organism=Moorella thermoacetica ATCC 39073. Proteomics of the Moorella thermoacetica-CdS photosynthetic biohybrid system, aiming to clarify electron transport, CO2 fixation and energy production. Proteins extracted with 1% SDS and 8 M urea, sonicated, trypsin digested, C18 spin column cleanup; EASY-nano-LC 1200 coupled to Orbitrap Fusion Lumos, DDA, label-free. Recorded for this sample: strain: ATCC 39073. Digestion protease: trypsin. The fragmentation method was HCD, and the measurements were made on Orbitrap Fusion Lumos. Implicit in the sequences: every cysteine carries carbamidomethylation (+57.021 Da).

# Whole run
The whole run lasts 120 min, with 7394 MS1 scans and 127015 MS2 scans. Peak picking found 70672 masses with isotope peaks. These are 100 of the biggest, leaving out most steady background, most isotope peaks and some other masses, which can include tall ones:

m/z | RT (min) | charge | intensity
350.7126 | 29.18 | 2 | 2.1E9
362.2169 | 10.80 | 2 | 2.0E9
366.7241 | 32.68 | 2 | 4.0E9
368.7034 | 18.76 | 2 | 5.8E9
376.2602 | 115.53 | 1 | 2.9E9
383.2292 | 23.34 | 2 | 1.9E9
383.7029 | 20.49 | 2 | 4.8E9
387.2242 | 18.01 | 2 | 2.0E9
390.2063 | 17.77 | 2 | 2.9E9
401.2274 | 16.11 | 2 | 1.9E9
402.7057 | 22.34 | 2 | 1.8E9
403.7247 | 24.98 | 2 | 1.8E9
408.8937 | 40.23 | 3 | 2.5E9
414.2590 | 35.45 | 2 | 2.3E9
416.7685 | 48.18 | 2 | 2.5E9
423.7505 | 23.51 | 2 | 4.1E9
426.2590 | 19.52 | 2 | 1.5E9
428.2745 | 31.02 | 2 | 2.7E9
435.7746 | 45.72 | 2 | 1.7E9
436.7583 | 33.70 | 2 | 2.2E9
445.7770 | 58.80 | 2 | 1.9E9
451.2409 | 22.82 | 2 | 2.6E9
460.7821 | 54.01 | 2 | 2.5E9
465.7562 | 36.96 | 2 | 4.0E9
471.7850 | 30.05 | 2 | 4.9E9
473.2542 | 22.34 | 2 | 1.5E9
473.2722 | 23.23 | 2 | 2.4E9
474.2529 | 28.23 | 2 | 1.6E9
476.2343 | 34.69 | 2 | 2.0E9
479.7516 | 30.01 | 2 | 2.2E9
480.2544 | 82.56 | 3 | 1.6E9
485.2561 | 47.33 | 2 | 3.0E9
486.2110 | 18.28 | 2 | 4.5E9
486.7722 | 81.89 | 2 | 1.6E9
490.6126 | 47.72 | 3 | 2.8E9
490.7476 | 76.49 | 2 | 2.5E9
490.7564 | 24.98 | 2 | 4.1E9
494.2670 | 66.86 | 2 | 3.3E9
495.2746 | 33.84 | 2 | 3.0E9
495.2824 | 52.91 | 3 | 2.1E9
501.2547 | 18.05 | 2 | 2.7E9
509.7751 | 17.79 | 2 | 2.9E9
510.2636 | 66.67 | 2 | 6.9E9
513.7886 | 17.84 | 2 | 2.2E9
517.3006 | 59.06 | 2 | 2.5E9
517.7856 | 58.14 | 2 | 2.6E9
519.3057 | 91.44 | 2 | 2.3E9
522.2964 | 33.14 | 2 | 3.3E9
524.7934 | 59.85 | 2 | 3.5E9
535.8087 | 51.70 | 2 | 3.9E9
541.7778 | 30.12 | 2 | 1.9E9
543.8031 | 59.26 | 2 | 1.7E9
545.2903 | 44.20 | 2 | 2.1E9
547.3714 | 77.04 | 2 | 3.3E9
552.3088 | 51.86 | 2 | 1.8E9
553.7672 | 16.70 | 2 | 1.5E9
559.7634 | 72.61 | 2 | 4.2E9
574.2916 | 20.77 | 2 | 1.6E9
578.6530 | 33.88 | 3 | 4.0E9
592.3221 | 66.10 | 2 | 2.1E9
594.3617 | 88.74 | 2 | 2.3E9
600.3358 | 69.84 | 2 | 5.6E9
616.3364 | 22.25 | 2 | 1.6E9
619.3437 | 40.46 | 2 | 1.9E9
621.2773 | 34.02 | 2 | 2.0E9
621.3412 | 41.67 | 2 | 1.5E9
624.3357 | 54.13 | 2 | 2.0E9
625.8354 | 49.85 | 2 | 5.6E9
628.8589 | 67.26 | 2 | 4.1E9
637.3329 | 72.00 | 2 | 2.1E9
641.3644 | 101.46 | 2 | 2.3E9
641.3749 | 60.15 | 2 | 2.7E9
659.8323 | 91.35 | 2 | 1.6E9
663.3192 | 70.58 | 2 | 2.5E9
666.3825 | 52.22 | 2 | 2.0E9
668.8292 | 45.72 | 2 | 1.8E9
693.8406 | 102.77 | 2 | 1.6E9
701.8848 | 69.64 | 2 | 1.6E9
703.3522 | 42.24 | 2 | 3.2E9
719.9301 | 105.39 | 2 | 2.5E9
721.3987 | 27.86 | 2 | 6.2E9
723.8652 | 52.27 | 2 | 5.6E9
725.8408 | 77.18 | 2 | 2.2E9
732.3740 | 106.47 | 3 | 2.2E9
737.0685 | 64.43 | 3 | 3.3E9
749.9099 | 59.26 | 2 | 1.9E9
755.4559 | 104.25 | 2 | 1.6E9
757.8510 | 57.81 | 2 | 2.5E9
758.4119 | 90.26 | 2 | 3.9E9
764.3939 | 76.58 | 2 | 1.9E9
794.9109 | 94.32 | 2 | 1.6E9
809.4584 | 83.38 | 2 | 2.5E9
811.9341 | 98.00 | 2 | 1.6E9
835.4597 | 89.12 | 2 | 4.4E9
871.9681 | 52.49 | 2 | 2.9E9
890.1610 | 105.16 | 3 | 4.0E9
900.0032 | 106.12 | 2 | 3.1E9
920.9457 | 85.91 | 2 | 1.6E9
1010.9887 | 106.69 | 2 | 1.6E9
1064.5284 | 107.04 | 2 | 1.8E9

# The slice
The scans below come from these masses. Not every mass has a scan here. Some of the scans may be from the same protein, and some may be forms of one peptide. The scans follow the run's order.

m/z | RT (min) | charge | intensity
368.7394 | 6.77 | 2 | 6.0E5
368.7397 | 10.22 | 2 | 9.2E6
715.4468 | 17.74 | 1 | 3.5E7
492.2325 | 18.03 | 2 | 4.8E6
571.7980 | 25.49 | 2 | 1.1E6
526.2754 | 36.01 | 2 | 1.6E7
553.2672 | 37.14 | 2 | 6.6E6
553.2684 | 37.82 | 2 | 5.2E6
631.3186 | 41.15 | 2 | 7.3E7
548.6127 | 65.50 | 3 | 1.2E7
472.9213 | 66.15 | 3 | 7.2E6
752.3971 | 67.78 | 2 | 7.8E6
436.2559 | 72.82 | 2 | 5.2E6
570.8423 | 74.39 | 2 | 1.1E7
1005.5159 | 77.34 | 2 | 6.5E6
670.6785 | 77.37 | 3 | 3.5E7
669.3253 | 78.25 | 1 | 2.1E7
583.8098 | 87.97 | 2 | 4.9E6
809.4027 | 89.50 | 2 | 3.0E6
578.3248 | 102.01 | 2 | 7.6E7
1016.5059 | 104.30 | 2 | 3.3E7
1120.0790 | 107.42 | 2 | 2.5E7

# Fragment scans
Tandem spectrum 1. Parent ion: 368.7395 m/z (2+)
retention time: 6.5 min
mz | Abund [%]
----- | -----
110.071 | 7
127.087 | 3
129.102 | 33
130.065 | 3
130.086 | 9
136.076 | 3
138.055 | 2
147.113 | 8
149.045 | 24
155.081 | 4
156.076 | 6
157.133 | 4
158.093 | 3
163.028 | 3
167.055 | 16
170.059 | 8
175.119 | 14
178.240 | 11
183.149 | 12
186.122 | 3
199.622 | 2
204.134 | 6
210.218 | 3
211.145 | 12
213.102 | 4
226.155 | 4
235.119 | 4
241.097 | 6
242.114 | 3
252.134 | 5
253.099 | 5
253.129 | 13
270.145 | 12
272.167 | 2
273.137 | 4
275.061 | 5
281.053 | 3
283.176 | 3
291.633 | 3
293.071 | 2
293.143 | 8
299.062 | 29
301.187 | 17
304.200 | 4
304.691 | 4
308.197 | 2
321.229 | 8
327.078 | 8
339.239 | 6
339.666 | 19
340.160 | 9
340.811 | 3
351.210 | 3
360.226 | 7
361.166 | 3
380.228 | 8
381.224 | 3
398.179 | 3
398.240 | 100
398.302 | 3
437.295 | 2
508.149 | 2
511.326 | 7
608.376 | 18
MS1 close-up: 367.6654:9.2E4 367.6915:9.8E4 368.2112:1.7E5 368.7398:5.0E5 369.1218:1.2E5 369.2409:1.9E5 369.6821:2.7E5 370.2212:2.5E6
ID: KPLPPGK (0.99)
Protein: Copper amine oxidase-like protein (Moth_1790, Q2RHJ8)
Peak labels: 147.113 = y1, 204.134 = y2, 301.187 = y3, 398.240 = y4, 199.622 = y4++, 511.326 = y5, 608.376 = y6, 304.691 = y6++, 226.155 = b2, 339.239 = b3, 129.102 = y1-H2O, 130.086 = y1-NH3, 186.122 = y2-H2O, 283.176 = y3-H2O, 380.228 = y4-H2O, 321.229 = b3-H2O, 360.226 = p-NH3++, 252.134 = int(PPG), 308.197 = int(PLP)

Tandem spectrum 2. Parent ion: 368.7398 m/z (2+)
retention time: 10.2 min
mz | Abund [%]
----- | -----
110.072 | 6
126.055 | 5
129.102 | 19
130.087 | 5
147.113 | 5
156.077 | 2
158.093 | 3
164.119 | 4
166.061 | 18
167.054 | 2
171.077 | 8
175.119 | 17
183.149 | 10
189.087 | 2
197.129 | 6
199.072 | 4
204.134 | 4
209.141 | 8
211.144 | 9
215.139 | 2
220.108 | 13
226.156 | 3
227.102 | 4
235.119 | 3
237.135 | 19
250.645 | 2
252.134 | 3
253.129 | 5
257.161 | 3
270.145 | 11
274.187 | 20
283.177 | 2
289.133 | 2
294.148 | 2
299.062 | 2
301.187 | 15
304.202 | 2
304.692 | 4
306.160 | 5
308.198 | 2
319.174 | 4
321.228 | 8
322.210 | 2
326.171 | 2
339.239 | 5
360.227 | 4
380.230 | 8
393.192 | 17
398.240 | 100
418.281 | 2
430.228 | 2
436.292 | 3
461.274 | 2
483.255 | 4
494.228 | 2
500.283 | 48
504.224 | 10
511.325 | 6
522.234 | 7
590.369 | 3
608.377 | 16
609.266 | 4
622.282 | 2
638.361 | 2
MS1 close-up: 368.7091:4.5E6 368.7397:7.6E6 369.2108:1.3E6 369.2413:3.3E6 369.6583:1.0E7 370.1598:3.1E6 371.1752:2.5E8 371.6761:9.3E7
The same precursor as scan 1, but 4 min later. The peaks in common include that scan's b3, y1, y2, y3, y4, y5, y6 and y6++.
ID: KPLPPGK (0.99)
Protein: Copper amine oxidase-like protein (Moth_1790, Q2RHJ8)
Peak labels: 147.113 = y1, 204.134 = y2, 301.187 = y3, 398.240 = y4, 511.325 = y5, 608.377 = y6, 304.692 = y6++, 226.156 = b2, 339.239 = b3, 436.292 = b4, 590.369 = b6, 129.102 = y1-H2O, 130.087 = y1-NH3, 283.177 = y3-H2O, 380.230 = y4-H2O, 321.228 = b3-H2O, 322.210 = b3-NH3, 418.281 = b4-H2O, 360.227 = p-NH3++, 252.134 = int(PPG), 308.198 = int(PLP)

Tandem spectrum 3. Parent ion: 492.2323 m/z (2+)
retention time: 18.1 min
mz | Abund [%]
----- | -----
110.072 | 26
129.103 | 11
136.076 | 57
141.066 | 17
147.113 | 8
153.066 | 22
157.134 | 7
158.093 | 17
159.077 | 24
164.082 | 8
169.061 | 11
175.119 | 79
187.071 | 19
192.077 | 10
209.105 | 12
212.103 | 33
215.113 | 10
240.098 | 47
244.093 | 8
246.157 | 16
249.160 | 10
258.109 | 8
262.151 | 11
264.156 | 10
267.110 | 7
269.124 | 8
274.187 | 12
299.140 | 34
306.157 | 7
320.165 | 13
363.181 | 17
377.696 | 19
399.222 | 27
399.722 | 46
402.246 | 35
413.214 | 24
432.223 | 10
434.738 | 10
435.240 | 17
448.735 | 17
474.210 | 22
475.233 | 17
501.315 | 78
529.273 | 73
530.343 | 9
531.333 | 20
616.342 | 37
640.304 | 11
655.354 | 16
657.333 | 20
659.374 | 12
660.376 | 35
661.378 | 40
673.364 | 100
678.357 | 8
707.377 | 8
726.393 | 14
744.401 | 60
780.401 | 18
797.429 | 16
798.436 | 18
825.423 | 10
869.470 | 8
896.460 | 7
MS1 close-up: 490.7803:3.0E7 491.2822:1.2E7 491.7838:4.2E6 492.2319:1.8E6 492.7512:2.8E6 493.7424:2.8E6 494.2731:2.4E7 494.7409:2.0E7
ID: YYQPGEAR (0.99)
Protein: Nitrilase/cyanide hydratase and apolipoprotein N-acyltransferase (Moth_2086, Q2RGR0)
Peak labels: 175.119 = y1, 246.157 = y2, 432.223 = y4, 529.273 = y5, 657.333 = y6, 158.093 = y1-NH3, 640.304 = y6-NH3, 320.165 = y6-H2O++, 299.140 = a2, 240.098 = int(GEA-H2O), 258.109 = int(GEA), 136.076 = immonium Y

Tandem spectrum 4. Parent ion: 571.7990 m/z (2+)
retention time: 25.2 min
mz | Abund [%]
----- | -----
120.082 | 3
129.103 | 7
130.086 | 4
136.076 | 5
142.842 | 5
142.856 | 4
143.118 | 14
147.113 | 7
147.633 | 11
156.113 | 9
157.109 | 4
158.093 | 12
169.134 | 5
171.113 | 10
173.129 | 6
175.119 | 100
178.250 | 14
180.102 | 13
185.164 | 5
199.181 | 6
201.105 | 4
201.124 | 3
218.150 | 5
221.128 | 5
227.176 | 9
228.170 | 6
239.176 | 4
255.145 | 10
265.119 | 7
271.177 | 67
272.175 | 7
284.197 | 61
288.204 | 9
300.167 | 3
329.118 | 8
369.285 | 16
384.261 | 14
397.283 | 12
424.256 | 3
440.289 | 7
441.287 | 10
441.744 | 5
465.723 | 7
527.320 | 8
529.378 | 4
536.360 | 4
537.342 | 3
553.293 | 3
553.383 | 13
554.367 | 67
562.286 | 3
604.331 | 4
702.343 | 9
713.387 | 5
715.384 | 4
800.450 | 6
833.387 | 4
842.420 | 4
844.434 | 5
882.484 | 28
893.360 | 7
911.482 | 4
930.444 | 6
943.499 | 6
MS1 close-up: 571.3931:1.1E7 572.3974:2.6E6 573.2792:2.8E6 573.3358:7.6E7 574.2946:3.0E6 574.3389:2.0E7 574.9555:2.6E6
ID: GLEEADSPPVK as its M+1 isotope (0.70)
Protein: Molybdopterin oxidoreductase (Moth_1382, Q2RIP4), if the peptide is right
Peak labels: 147.113 = y1, 440.289 = y4, 527.320 = y5, 713.387 = y7, 842.420 = y8, 171.113 = b2, 129.103 = y1-H2O, 130.086 = y1-NH3, 228.170 = y2-H2O, 143.118 = a2, 562.286 = p-H2O++

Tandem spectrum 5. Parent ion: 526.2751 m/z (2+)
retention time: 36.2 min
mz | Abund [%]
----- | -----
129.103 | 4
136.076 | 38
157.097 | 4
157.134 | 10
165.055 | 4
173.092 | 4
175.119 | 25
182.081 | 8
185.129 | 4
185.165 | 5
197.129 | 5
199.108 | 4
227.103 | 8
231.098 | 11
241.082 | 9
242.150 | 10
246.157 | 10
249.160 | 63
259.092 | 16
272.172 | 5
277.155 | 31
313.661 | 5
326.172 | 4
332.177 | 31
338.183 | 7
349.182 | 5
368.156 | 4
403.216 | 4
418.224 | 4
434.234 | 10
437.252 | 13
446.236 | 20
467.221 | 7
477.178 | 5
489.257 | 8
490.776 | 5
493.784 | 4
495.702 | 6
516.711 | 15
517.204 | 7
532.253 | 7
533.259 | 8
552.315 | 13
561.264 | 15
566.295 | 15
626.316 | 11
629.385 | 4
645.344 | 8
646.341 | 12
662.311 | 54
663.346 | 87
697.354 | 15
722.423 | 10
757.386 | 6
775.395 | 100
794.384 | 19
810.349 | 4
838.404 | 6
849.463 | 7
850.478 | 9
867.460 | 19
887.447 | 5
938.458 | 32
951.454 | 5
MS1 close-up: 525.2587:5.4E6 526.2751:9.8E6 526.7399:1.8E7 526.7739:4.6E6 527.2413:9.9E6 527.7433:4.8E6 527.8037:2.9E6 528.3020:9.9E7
ID: IYLTDAEAR (0.99)
Protein: Nitrilase/cyanide hydratase and apolipoprotein N-acyltransferase (Moth_2086, Q2RGR0)
Peak labels: 175.119 = y1, 246.157 = y2, 446.236 = y4, 561.264 = y5, 662.311 = y6, 775.395 = y7, 938.458 = y8, 277.155 = b2, 757.386 = y7-H2O, 249.160 = a2, 136.076 = immonium Y
Apparently also in the isolation window: EEMPEVYR, charge 2, m/z 526.74; its peaks: 259.092 = b2, 338.183 = y2, 437.252 = y3, 566.295 = y4, 663.346 = y5, 794.384 = y6

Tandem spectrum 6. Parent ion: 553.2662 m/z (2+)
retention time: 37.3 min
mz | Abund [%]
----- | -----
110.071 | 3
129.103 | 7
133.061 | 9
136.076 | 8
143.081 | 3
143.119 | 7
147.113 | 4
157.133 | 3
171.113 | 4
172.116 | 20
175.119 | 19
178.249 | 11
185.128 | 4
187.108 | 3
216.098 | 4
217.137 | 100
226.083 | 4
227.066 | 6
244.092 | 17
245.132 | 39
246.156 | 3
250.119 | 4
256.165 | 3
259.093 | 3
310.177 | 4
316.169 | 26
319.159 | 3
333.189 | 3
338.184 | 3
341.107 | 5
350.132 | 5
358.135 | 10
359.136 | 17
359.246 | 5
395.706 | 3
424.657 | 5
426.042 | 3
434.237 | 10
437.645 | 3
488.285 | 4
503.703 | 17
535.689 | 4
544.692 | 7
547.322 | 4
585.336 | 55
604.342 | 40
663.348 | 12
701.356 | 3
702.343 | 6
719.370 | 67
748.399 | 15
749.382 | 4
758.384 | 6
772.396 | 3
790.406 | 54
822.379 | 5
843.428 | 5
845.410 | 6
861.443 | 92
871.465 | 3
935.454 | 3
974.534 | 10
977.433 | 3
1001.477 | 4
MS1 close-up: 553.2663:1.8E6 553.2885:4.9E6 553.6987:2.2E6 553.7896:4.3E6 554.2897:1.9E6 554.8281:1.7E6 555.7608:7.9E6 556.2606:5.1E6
ID: DQNYPELAR (0.99)
Protein: Nitrilase/cyanide hydratase and apolipoprotein N-acyltransferase (Moth_2086, Q2RGR0)
Peak labels: 175.119 = y1, 246.156 = y2, 359.246 = y3, 488.285 = y4, 585.336 = y5, 748.399 = y6, 244.092 = b2, 358.135 = b3, 845.410 = y7-NH3, 226.083 = b2-H2O, 227.066 = b2-NH3, 341.107 = b3-NH3, 216.098 = a2, 136.076 = immonium Y
Apparently also in the isolation window: MLAADGLTTGR, charge 2, m/z 553.29; its peaks: 245.132 = b2, 316.169 = b3, 333.189 = y3, 434.237 = y4, 547.322 = y5, 604.342 = y6, 719.370 = y7, 790.406 = y8, 861.443 = y9, 974.534 = y10

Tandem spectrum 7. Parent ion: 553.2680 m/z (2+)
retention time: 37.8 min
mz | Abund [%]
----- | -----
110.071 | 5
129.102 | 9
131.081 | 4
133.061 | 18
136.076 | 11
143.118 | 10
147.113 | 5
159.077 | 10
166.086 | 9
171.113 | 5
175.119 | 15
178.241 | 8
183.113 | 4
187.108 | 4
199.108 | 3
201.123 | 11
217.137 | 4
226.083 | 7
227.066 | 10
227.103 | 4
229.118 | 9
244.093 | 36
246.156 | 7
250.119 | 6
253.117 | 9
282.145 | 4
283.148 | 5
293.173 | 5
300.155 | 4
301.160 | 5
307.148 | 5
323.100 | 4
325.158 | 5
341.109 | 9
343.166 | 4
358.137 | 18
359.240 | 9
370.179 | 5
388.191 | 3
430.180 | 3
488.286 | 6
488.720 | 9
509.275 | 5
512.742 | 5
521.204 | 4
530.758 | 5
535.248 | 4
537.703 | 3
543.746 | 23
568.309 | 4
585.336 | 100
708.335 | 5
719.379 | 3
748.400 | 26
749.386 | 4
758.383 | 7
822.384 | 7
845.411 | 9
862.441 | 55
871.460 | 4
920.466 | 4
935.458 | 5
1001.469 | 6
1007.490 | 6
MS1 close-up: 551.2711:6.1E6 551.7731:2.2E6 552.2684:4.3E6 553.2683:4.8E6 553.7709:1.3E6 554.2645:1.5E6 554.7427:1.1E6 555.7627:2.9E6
The same precursor as scan 6. Recurring here: that scan's b2, b3, y1, y2, y3, y4, y5 and y6.
ID: DQNYPELAR (0.99)
Protein: Nitrilase/cyanide hydratase and apolipoprotein N-acyltransferase (Moth_2086, Q2RGR0)
Peak labels: 175.119 = y1, 246.156 = y2, 359.240 = y3, 488.286 = y4, 585.336 = y5, 293.173 = y5++, 748.400 = y6, 862.441 = y7, 244.093 = b2, 358.137 = b3, 521.204 = b4, 568.309 = y5-NH3, 845.411 = y7-NH3, 226.083 = b2-H2O, 227.066 = b2-NH3, 341.109 = b3-NH3, 199.108 = int(PE-CO), 227.103 = int(PE), 136.076 = immonium Y

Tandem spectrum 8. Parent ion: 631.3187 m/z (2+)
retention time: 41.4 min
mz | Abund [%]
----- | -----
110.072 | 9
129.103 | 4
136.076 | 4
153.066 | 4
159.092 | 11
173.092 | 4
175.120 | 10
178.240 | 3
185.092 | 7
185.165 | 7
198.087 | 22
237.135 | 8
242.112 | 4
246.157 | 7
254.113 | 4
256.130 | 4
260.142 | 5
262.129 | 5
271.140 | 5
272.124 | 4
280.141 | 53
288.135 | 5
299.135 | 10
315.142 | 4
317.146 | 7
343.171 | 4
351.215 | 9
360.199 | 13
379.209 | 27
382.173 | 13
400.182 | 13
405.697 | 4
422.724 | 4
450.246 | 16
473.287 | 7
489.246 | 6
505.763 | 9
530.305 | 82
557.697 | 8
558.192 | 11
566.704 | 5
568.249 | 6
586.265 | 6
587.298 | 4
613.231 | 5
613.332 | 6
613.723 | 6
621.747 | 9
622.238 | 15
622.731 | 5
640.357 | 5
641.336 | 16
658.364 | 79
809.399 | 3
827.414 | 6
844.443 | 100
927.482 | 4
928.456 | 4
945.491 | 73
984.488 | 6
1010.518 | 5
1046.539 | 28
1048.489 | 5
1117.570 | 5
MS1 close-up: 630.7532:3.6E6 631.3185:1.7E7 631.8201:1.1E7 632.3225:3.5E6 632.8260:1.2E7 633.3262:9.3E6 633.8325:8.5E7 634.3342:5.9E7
ID: GSATTWQGLNAR (0.99)
Protein: Copper amine oxidase-like protein (Moth_1790, Q2RHJ8)
Peak labels: 175.120 = y1, 246.157 = y2, 360.199 = y3, 473.287 = y4, 530.305 = y5, 658.364 = y6, 844.443 = y7, 422.724 = y7++, 945.491 = y8, 1046.539 = y9, 1117.570 = y10, 317.146 = b4, 343.171 = y3-NH3, 641.336 = y6-NH3, 827.414 = y7-NH3, 927.482 = y8-H2O, 928.456 = y8-NH3, 198.087 = b3-H2O, 299.135 = b4-H2O, 400.182 = b5-H2O, 586.265 = b6-H2O, 173.092 = int(AT), 260.142 = int(TW-CO), 288.135 = int(TW), 159.092 = immonium W

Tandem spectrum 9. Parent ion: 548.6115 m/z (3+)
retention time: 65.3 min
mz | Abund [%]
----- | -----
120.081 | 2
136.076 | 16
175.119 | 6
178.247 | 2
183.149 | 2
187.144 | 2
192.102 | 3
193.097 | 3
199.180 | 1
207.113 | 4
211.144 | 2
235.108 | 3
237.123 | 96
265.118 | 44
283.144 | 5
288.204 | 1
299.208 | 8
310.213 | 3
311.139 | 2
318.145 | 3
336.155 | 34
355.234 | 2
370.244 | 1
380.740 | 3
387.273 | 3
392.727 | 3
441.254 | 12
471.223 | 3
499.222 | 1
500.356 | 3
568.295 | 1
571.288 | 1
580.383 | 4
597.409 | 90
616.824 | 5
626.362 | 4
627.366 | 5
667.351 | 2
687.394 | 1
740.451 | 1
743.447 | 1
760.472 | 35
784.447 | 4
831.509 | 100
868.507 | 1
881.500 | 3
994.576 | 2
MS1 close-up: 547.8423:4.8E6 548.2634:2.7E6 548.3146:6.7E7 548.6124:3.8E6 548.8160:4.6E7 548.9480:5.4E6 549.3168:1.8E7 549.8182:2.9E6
ID: YFTPGTGHLVFNYK (0.90)
Protein: Nitrilase/cyanide hydratase and apolipoprotein N-acyltransferase (Moth_2086, Q2RGR0)
Peak labels: 571.288 = y4, 568.295 = y10++, 616.824 = y11++, 667.351 = y12++, 311.139 = b2, 283.144 = a2, 120.081 = immonium F, 136.076 = immonium Y
Apparently also in the isolation window: TYAYPIVLR, charge 2, m/z 548.31; its peaks: 175.119 = y1, 265.118 = b2, 288.204 = y2, 336.155 = b3, 387.273 = y3, 499.222 = b4, 500.356 = y4, 597.409 = y5, 760.472 = y6, 831.509 = y7, 994.576 = y8

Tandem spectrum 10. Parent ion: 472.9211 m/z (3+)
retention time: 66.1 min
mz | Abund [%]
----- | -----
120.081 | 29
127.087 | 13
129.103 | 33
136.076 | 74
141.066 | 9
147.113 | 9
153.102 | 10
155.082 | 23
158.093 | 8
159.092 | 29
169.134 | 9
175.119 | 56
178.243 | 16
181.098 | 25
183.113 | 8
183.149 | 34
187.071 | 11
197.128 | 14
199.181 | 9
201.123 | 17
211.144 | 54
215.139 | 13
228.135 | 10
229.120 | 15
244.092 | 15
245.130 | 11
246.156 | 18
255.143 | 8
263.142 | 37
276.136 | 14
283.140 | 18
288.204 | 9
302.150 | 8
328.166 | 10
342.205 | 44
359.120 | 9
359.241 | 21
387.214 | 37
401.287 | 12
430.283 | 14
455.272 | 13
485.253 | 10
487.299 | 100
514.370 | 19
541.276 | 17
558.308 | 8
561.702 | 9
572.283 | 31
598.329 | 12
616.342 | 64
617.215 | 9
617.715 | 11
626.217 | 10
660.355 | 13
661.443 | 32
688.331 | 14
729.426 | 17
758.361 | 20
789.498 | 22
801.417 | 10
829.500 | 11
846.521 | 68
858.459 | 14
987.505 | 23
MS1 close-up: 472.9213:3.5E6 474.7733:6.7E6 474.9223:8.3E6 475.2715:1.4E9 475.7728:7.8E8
ID: PGFKEELEGALAR (0.99)
Protein: Nitrilase/cyanide hydratase and apolipoprotein N-acyltransferase (Moth_2086, Q2RGR0)
Peak labels: 175.119 = y1, 246.156 = y2, 359.241 = y3, 430.283 = y4, 487.299 = y5, 616.342 = y6, 729.426 = y7, 987.505 = y9, 558.308 = y10++, 660.355 = y12++, 155.082 = b2, 302.150 = b3, 688.331 = b6, 801.417 = b7, 158.093 = y1-NH3, 598.329 = y6-H2O, 485.253 = y9-H2O++, 541.276 = b5-H2O, 127.087 = a2, 120.081 = immonium F

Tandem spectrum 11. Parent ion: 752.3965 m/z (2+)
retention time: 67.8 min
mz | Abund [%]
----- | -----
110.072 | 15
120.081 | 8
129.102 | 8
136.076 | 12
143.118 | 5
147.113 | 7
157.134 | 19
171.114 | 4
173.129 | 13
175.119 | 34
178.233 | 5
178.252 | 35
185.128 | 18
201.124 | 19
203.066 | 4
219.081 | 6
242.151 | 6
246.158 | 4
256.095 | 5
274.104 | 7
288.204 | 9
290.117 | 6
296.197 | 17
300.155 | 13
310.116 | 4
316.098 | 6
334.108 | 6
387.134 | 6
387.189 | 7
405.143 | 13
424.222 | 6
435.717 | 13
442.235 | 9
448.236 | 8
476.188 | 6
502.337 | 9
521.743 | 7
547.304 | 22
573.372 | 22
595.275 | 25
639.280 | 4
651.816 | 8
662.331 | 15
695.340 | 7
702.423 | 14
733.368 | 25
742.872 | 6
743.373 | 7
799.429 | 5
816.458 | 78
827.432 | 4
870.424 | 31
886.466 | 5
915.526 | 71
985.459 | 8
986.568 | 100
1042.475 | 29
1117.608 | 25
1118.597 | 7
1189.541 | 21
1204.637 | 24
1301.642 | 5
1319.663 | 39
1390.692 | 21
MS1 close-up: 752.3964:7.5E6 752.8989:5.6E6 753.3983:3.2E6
ID: IADSMAVNEATILR (0.99)
Protein: Nitrilase/cyanide hydratase and apolipoprotein N-acyltransferase (Moth_2086, Q2RGR0)
Peak labels: 175.119 = y1, 288.204 = y2, 502.337 = y4, 573.372 = y5, 702.423 = y6, 816.458 = y7, 915.526 = y8, 986.568 = y9, 1117.608 = y10, 1204.637 = y11, 1319.663 = y12, 1390.692 = y13, 185.128 = b2, 300.155 = b3, 387.189 = b4, 799.429 = y7-NH3, 1301.642 = y12-H2O, 651.816 = y12-NH3++, 157.134 = a2, 143.118 = int(AV-CO), 171.114 = int(AV), 203.066 = int(DS), 219.081 = int(SM), 256.095 = int(ADS-H2O), 274.104 = int(ADS), 290.117 = int(SMA), 316.098 = int(DSM-H2O), 334.108 = int(DSM), 405.143 = int(ADSM)

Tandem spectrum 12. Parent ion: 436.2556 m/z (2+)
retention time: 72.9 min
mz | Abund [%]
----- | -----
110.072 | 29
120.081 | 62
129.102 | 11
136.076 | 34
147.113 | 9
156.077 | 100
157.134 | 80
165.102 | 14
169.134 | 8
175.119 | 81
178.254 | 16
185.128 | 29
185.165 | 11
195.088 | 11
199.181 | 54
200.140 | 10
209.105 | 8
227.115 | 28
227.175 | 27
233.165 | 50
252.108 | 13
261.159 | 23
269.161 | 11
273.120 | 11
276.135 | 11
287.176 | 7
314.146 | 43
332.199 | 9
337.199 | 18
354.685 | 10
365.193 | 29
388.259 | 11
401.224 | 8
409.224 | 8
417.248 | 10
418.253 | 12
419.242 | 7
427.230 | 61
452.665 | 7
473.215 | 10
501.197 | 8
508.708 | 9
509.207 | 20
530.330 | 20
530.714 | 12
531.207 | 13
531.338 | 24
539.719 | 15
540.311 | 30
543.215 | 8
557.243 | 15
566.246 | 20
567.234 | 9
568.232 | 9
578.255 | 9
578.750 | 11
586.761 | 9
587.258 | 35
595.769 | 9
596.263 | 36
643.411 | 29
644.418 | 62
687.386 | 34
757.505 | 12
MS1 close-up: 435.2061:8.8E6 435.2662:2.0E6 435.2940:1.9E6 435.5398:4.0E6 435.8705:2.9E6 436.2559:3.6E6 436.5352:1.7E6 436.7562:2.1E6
ID: ALFILSAH (0.99)
Protein: Nitrilase/cyanide hydratase and apolipoprotein N-acyltransferase (Moth_2086, Q2RGR0)
Peak labels: 156.077 = y1, 227.115 = y2, 314.146 = y3, 427.230 = y4, 540.311 = y5, 687.386 = y6, 185.128 = b2, 332.199 = b3, 209.105 = y2-H2O, 409.224 = y4-H2O, 157.134 = a2, 110.072 = immonium H, 120.081 = immonium F

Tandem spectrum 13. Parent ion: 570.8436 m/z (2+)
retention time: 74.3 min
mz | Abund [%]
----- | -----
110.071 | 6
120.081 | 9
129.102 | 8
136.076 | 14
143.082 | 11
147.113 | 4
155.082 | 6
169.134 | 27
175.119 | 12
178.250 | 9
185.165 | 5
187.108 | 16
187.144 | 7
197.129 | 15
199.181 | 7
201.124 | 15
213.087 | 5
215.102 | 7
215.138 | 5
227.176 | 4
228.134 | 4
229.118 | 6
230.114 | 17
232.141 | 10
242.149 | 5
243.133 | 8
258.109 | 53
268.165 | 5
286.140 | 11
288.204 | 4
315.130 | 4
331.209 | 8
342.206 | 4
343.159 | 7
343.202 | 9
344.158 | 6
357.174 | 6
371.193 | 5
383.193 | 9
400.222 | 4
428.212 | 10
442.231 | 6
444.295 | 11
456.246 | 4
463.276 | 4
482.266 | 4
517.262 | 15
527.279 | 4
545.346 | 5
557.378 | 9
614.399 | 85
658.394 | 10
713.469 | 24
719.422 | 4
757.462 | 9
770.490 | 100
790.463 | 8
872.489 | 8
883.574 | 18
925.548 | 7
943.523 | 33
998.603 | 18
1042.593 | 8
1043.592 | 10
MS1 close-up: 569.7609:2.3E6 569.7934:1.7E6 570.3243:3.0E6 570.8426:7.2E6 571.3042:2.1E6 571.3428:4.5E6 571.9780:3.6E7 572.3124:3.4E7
ID: AADLGVGLIVGR (0.99)
Protein: Nitrilase/cyanide hydratase and apolipoprotein N-acyltransferase (Moth_2086, Q2RGR0)
Peak labels: 175.119 = y1, 232.141 = y2, 331.209 = y3, 444.295 = y4, 557.378 = y5, 614.399 = y6, 713.469 = y7, 770.490 = y8, 883.574 = y9, 998.603 = y10, 143.082 = b2, 258.109 = b3, 371.193 = b4, 428.212 = b5, 527.279 = b6, 230.114 = a3, 400.222 = a5, 199.181 = int(LI-CO), 201.124 = int(DL-CO), 227.176 = int(LI), 229.118 = int(DL), 286.140 = int(DLG)

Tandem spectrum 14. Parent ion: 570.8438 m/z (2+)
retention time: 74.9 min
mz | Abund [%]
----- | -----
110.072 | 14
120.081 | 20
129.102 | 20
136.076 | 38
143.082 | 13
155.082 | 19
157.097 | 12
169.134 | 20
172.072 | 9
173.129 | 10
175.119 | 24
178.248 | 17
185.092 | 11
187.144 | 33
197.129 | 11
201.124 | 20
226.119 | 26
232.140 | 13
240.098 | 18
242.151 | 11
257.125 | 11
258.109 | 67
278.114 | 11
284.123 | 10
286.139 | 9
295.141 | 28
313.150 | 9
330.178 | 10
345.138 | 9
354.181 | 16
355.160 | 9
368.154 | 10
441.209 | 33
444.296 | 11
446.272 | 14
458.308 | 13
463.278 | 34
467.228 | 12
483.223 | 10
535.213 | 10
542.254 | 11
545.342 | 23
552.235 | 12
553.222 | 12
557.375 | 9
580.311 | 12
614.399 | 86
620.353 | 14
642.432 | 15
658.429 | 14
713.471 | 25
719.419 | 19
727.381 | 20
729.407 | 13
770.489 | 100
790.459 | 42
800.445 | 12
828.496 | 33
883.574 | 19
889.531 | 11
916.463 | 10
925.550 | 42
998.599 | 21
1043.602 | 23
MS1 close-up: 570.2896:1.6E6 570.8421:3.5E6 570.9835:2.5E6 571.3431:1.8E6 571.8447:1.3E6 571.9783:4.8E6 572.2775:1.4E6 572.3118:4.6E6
The same precursor as scan 13. Shared peaks include scan 13's y2, y4, y5, y6, y7, y8, y9 and y10.
ID: AADLGVGLIVGR (0.99)
Protein: Nitrilase/cyanide hydratase and apolipoprotein N-acyltransferase (Moth_2086, Q2RGR0)
Peak labels: 175.119 = y1, 232.140 = y2, 444.296 = y4, 557.375 = y5, 614.399 = y6, 713.471 = y7, 770.489 = y8, 883.574 = y9, 998.599 = y10, 143.082 = b2, 258.109 = b3, 240.098 = b3-H2O, 286.139 = int(DLG)

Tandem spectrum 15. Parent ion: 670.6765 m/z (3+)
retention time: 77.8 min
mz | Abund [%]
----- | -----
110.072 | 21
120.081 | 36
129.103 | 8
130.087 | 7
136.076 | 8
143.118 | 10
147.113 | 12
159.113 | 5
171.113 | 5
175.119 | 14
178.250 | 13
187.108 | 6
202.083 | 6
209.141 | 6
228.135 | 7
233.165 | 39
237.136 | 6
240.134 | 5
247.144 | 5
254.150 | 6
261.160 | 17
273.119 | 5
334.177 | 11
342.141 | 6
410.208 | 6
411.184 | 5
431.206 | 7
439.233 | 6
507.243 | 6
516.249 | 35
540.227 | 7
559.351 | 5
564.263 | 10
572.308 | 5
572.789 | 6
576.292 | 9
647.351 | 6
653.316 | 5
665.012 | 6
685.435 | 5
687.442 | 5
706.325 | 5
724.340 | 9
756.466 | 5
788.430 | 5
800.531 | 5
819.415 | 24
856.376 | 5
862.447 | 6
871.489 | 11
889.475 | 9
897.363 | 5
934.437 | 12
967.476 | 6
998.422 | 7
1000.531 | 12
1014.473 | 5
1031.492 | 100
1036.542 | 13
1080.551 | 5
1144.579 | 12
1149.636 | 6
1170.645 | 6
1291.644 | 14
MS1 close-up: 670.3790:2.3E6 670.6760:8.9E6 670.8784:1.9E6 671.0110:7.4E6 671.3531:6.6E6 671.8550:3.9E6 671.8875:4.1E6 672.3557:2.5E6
ID: LFNSASVFLPDGSVHTYR (0.99)
Protein: Nitrilase/cyanide hydratase and apolipoprotein N-acyltransferase (Moth_2086, Q2RGR0)
Peak labels: 175.119 = y1, 439.233 = y3, 576.292 = y4, 819.415 = y7, 410.208 = y7++, 934.437 = y8, 1031.492 = y9, 516.249 = y9++, 1144.579 = y10, 572.789 = y10++, 1291.644 = y11, 261.160 = b2, 1014.473 = y9-NH3, 507.243 = y9-H2O++, 233.165 = a2, 159.113 = int(SV-CO), 187.108 = int(SV), 202.083 = int(NS), 209.141 = int(VH-CO), 237.136 = int(VH), 247.144 = int(VF), 273.119 = int(NSA), 334.177 = int(SVF), 110.072 = immonium H, 120.081 = immonium F, 136.076 = immonium Y
Apparently also in the isolation window: GLGLEDAGITLGPK, charge 2, m/z 670.88; its peaks: 147.113 = y1, 171.113 = b2, 228.135 = b3, 756.466 = y8, 871.489 = y9, 1000.531 = y10, 1170.645 = y12

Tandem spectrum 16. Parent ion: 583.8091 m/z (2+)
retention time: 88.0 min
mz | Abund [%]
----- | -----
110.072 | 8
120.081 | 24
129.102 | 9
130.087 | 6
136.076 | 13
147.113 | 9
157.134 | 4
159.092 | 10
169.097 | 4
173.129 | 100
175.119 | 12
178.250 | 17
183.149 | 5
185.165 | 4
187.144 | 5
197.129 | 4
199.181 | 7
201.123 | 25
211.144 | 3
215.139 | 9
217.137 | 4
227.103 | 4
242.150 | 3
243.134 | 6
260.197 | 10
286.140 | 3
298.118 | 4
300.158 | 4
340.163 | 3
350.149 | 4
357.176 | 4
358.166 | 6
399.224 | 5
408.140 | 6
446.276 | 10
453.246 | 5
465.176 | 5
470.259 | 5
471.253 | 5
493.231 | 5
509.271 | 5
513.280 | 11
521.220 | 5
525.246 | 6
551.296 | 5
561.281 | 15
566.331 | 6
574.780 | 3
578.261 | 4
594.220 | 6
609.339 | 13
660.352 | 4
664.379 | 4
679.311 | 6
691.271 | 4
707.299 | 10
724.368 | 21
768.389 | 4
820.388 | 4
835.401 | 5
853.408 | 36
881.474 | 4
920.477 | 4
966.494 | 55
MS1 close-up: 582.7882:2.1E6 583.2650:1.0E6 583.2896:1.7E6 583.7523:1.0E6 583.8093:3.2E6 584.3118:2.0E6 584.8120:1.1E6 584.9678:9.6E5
ID: SIIEDYWLK (0.99)
Protein: Copper amine oxidase-like protein (Moth_1790, Q2RHJ8)
Peak labels: 147.113 = y1, 260.197 = y2, 446.276 = y3, 609.339 = y4, 724.368 = y5, 853.408 = y6, 966.494 = y7, 201.123 = b2, 129.102 = y1-H2O, 130.087 = y1-NH3, 835.401 = y6-H2O, 173.129 = a2, 215.139 = int(IE-CO), 243.134 = int(IE), 350.149 = int(YW), 408.140 = int(EDY), 465.176 = int(DYW), 578.261 = int(DYWL), 594.220 = int(EDYW), 136.076 = immonium Y, 159.092 = immonium W

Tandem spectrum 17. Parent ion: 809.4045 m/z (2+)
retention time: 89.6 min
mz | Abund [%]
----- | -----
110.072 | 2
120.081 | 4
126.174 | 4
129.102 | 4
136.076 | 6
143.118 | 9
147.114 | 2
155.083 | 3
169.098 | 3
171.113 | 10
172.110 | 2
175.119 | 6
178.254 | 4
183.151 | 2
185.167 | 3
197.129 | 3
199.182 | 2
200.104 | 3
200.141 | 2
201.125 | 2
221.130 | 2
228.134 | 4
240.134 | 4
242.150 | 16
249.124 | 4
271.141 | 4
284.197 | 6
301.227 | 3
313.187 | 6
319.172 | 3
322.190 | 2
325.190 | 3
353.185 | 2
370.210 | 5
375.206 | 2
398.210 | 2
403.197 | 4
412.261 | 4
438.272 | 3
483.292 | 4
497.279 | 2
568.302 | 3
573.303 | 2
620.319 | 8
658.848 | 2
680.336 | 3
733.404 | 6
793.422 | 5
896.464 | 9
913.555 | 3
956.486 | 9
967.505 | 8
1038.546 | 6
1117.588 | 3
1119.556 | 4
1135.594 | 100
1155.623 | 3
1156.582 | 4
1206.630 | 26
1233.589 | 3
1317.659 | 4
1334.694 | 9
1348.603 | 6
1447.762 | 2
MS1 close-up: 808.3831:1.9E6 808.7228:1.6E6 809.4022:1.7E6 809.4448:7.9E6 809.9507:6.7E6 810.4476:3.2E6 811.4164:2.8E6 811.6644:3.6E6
ID: GLVDNYYLENYVR (0.90)
Protein: Molybdopterin oxidoreductase (Moth_1382, Q2RIP4)
Peak labels: 175.119 = y1, 680.336 = y5, 793.422 = y6, 956.486 = y7, 1119.556 = y8, 1233.589 = y9, 171.113 = b2, 143.118 = a2, 136.076 = immonium Y
Apparently also in the isolation window: AVIQAPAAYIGMIGSR, charge 2, m/z 809.44; its peaks: 284.197 = b3, 319.172 = y3, 483.292 = b5, 620.319 = y6, 733.404 = y7, 896.464 = y8, 967.505 = y9, 1038.546 = y10, 1135.594 = y11, 1206.630 = y12, 1334.694 = y13

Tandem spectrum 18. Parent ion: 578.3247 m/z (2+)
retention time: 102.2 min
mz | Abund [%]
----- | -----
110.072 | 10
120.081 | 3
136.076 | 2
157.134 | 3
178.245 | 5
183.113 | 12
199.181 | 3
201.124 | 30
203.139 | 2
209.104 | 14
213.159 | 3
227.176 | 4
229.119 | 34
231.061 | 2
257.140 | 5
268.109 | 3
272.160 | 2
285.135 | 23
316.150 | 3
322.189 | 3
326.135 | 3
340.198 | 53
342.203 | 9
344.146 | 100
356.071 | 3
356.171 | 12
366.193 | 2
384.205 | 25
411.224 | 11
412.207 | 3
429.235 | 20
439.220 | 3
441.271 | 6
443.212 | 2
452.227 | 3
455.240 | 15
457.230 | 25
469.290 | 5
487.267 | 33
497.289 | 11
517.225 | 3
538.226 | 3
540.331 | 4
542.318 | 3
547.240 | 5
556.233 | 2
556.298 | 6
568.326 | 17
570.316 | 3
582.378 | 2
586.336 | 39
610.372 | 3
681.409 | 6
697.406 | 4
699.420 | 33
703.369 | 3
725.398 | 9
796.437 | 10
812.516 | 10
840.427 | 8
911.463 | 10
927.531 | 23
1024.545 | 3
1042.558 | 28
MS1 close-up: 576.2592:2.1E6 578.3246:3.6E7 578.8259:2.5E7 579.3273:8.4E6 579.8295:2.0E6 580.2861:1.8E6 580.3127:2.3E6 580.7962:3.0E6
ID: no peptide assigned

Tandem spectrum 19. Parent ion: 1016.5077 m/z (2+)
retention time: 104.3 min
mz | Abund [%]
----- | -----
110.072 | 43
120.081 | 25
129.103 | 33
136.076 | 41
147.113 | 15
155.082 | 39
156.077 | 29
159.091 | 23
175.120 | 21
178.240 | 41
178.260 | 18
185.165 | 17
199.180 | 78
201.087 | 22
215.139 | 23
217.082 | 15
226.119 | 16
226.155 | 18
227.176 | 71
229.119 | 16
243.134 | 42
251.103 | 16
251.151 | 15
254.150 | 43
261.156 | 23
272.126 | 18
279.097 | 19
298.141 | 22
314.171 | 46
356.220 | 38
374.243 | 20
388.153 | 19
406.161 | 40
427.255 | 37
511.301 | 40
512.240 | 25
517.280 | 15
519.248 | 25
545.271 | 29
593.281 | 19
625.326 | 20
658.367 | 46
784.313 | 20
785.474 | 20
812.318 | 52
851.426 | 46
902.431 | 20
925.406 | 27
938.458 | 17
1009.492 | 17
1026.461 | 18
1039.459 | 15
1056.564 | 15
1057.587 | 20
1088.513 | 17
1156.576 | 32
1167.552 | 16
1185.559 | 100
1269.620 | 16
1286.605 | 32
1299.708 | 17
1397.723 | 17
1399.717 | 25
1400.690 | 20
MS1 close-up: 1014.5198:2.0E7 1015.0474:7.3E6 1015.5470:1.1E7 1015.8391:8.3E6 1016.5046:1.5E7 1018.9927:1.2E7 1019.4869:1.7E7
ID: FAPGVYGAIFASPEIGVEAH (0.85)
Protein: Copper amine oxidase-like protein (Moth_1790, Q2RHJ8)
Peak labels: 156.077 = y1, 512.240 = y5, 625.326 = y6, 851.426 = y8, 938.458 = y9, 1009.492 = y10, 1156.576 = y11, 1397.723 = y14, 110.072 = immonium H, 120.081 = immonium F, 136.076 = immonium Y

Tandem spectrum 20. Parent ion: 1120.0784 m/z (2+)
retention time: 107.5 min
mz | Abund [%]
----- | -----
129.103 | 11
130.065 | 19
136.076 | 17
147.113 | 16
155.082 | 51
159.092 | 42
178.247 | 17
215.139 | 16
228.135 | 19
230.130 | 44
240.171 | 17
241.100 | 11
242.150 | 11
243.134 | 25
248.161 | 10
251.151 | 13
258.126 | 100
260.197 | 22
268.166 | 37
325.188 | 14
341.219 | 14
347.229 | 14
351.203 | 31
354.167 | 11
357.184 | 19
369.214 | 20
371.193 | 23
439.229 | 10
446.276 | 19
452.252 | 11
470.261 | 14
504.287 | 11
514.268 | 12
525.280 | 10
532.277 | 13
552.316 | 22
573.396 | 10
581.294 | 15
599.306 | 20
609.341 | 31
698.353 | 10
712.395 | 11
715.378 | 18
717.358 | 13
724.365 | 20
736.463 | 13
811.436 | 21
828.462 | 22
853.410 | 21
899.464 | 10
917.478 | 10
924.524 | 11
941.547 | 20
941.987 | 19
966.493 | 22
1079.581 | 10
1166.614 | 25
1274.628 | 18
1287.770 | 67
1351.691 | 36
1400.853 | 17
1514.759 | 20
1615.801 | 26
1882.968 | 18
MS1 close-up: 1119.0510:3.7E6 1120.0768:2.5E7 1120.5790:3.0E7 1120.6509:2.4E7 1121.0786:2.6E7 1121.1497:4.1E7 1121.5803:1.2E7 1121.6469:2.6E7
Against scan 16, the neutral mass is about 1072.54 Da heavier. Shared peaks include that scan's y1, y2, y3, y4, y5, y6 and y7.
ID: WAVPGITYGQSIIEDYWLK (0.99)
Protein: Copper amine oxidase-like protein (Moth_1790, Q2RHJ8)
Peak labels: 147.113 = y1, 260.197 = y2, 446.276 = y3, 609.341 = y4, 724.365 = y5, 853.410 = y6, 966.493 = y7, 1079.581 = y8, 1166.614 = y9, 1351.691 = y11, 1514.759 = y12, 1615.801 = y13, 1882.968 = y16, 941.987 = y16++, 258.126 = b2, 129.103 = y1-H2O, 230.130 = a2, 268.166 = int(AVP), 325.188 = int(AVPG), 369.214 = int(PGIT), 532.277 = int(PGITY), 136.076 = immonium Y, 159.092 = immonium W
Apparently also in the isolation window: ELVQELQLPINNLYLIVTK, charge 2, m/z 1120.65; its peaks: 243.134 = b2, 248.161 = y2, 347.229 = y3, 470.261 = b4, 573.396 = y5, 599.306 = b5, 736.463 = y6, 1287.770 = y11, 1400.853 = y12

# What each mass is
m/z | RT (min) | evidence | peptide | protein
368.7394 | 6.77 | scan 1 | KPLPPGK | Copper amine oxidase-like protein (Q2RHJ8)
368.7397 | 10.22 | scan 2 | KPLPPGK | Copper amine oxidase-like protein (Q2RHJ8)
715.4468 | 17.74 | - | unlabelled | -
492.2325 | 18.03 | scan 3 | YYQPGEAR | Nitrilase/cyanide hydratase and apolipoprotein N-acyltransferase (Q2RGR0)
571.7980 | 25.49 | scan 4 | GLEEADSPPVK as its M+1 isotope (uncertain) | Molybdopterin oxidoreductase (Q2RIP4), if the peptide is right
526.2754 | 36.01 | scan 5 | IYLTDAEAR | Nitrilase/cyanide hydratase and apolipoprotein N-acyltransferase (Q2RGR0)
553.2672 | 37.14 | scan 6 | DQNYPELAR | Nitrilase/cyanide hydratase and apolipoprotein N-acyltransferase (Q2RGR0)
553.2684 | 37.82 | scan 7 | DQNYPELAR | Nitrilase/cyanide hydratase and apolipoprotein N-acyltransferase (Q2RGR0)
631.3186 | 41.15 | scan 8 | GSATTWQGLNAR | Copper amine oxidase-like protein (Q2RHJ8)
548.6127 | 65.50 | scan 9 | YFTPGTGHLVFNYK | Nitrilase/cyanide hydratase and apolipoprotein N-acyltransferase (Q2RGR0)
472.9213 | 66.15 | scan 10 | PGFKEELEGALAR | Nitrilase/cyanide hydratase and apolipoprotein N-acyltransferase (Q2RGR0)
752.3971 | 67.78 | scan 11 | IADSMAVNEATILR | Nitrilase/cyanide hydratase and apolipoprotein N-acyltransferase (Q2RGR0)
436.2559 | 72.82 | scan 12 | ALFILSAH | Nitrilase/cyanide hydratase and apolipoprotein N-acyltransferase (Q2RGR0)
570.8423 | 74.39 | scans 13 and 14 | AADLGVGLIVGR | Nitrilase/cyanide hydratase and apolipoprotein N-acyltransferase (Q2RGR0)
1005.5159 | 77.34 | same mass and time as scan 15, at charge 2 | LFNSASVFLPDGSVHTYR | Nitrilase/cyanide hydratase and apolipoprotein N-acyltransferase (Q2RGR0)
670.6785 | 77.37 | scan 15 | LFNSASVFLPDGSVHTYR | Nitrilase/cyanide hydratase and apolipoprotein N-acyltransferase (Q2RGR0)
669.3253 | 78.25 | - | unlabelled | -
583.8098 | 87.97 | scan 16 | SIIEDYWLK | Copper amine oxidase-like protein (Q2RHJ8)
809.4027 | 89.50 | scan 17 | GLVDNYYLENYVR | Molybdopterin oxidoreductase (Q2RIP4)
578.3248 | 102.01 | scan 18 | unlabelled | -
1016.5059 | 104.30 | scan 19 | FAPGVYGAIFASPEIGVEAH | Copper amine oxidase-like protein (Q2RHJ8)
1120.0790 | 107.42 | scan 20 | WAVPGITYGQSIIEDYWLK | Copper amine oxidase-like protein (Q2RHJ8)

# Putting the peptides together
- Scans 1, 2, 8, 16, 19 and 20: 5 peptides of Copper amine oxidase-like protein (Moth_1790, Q2RHJ8). These scans cover residues 344-363, 374-380 and 393-423 of its 428 residues.
- Scans 3, 5, 6, 7, 9, 10, 11, 12, 13, 14 and 15: 9 peptides of Nitrilase/cyanide hydratase and apolipoprotein N-acyltransferase (Moth_2086, Q2RGR0). These scans cover residues 10-23, 54-66, 71-82, 90-107, 109-131, 142-150 and 159-174 of its 245 residues.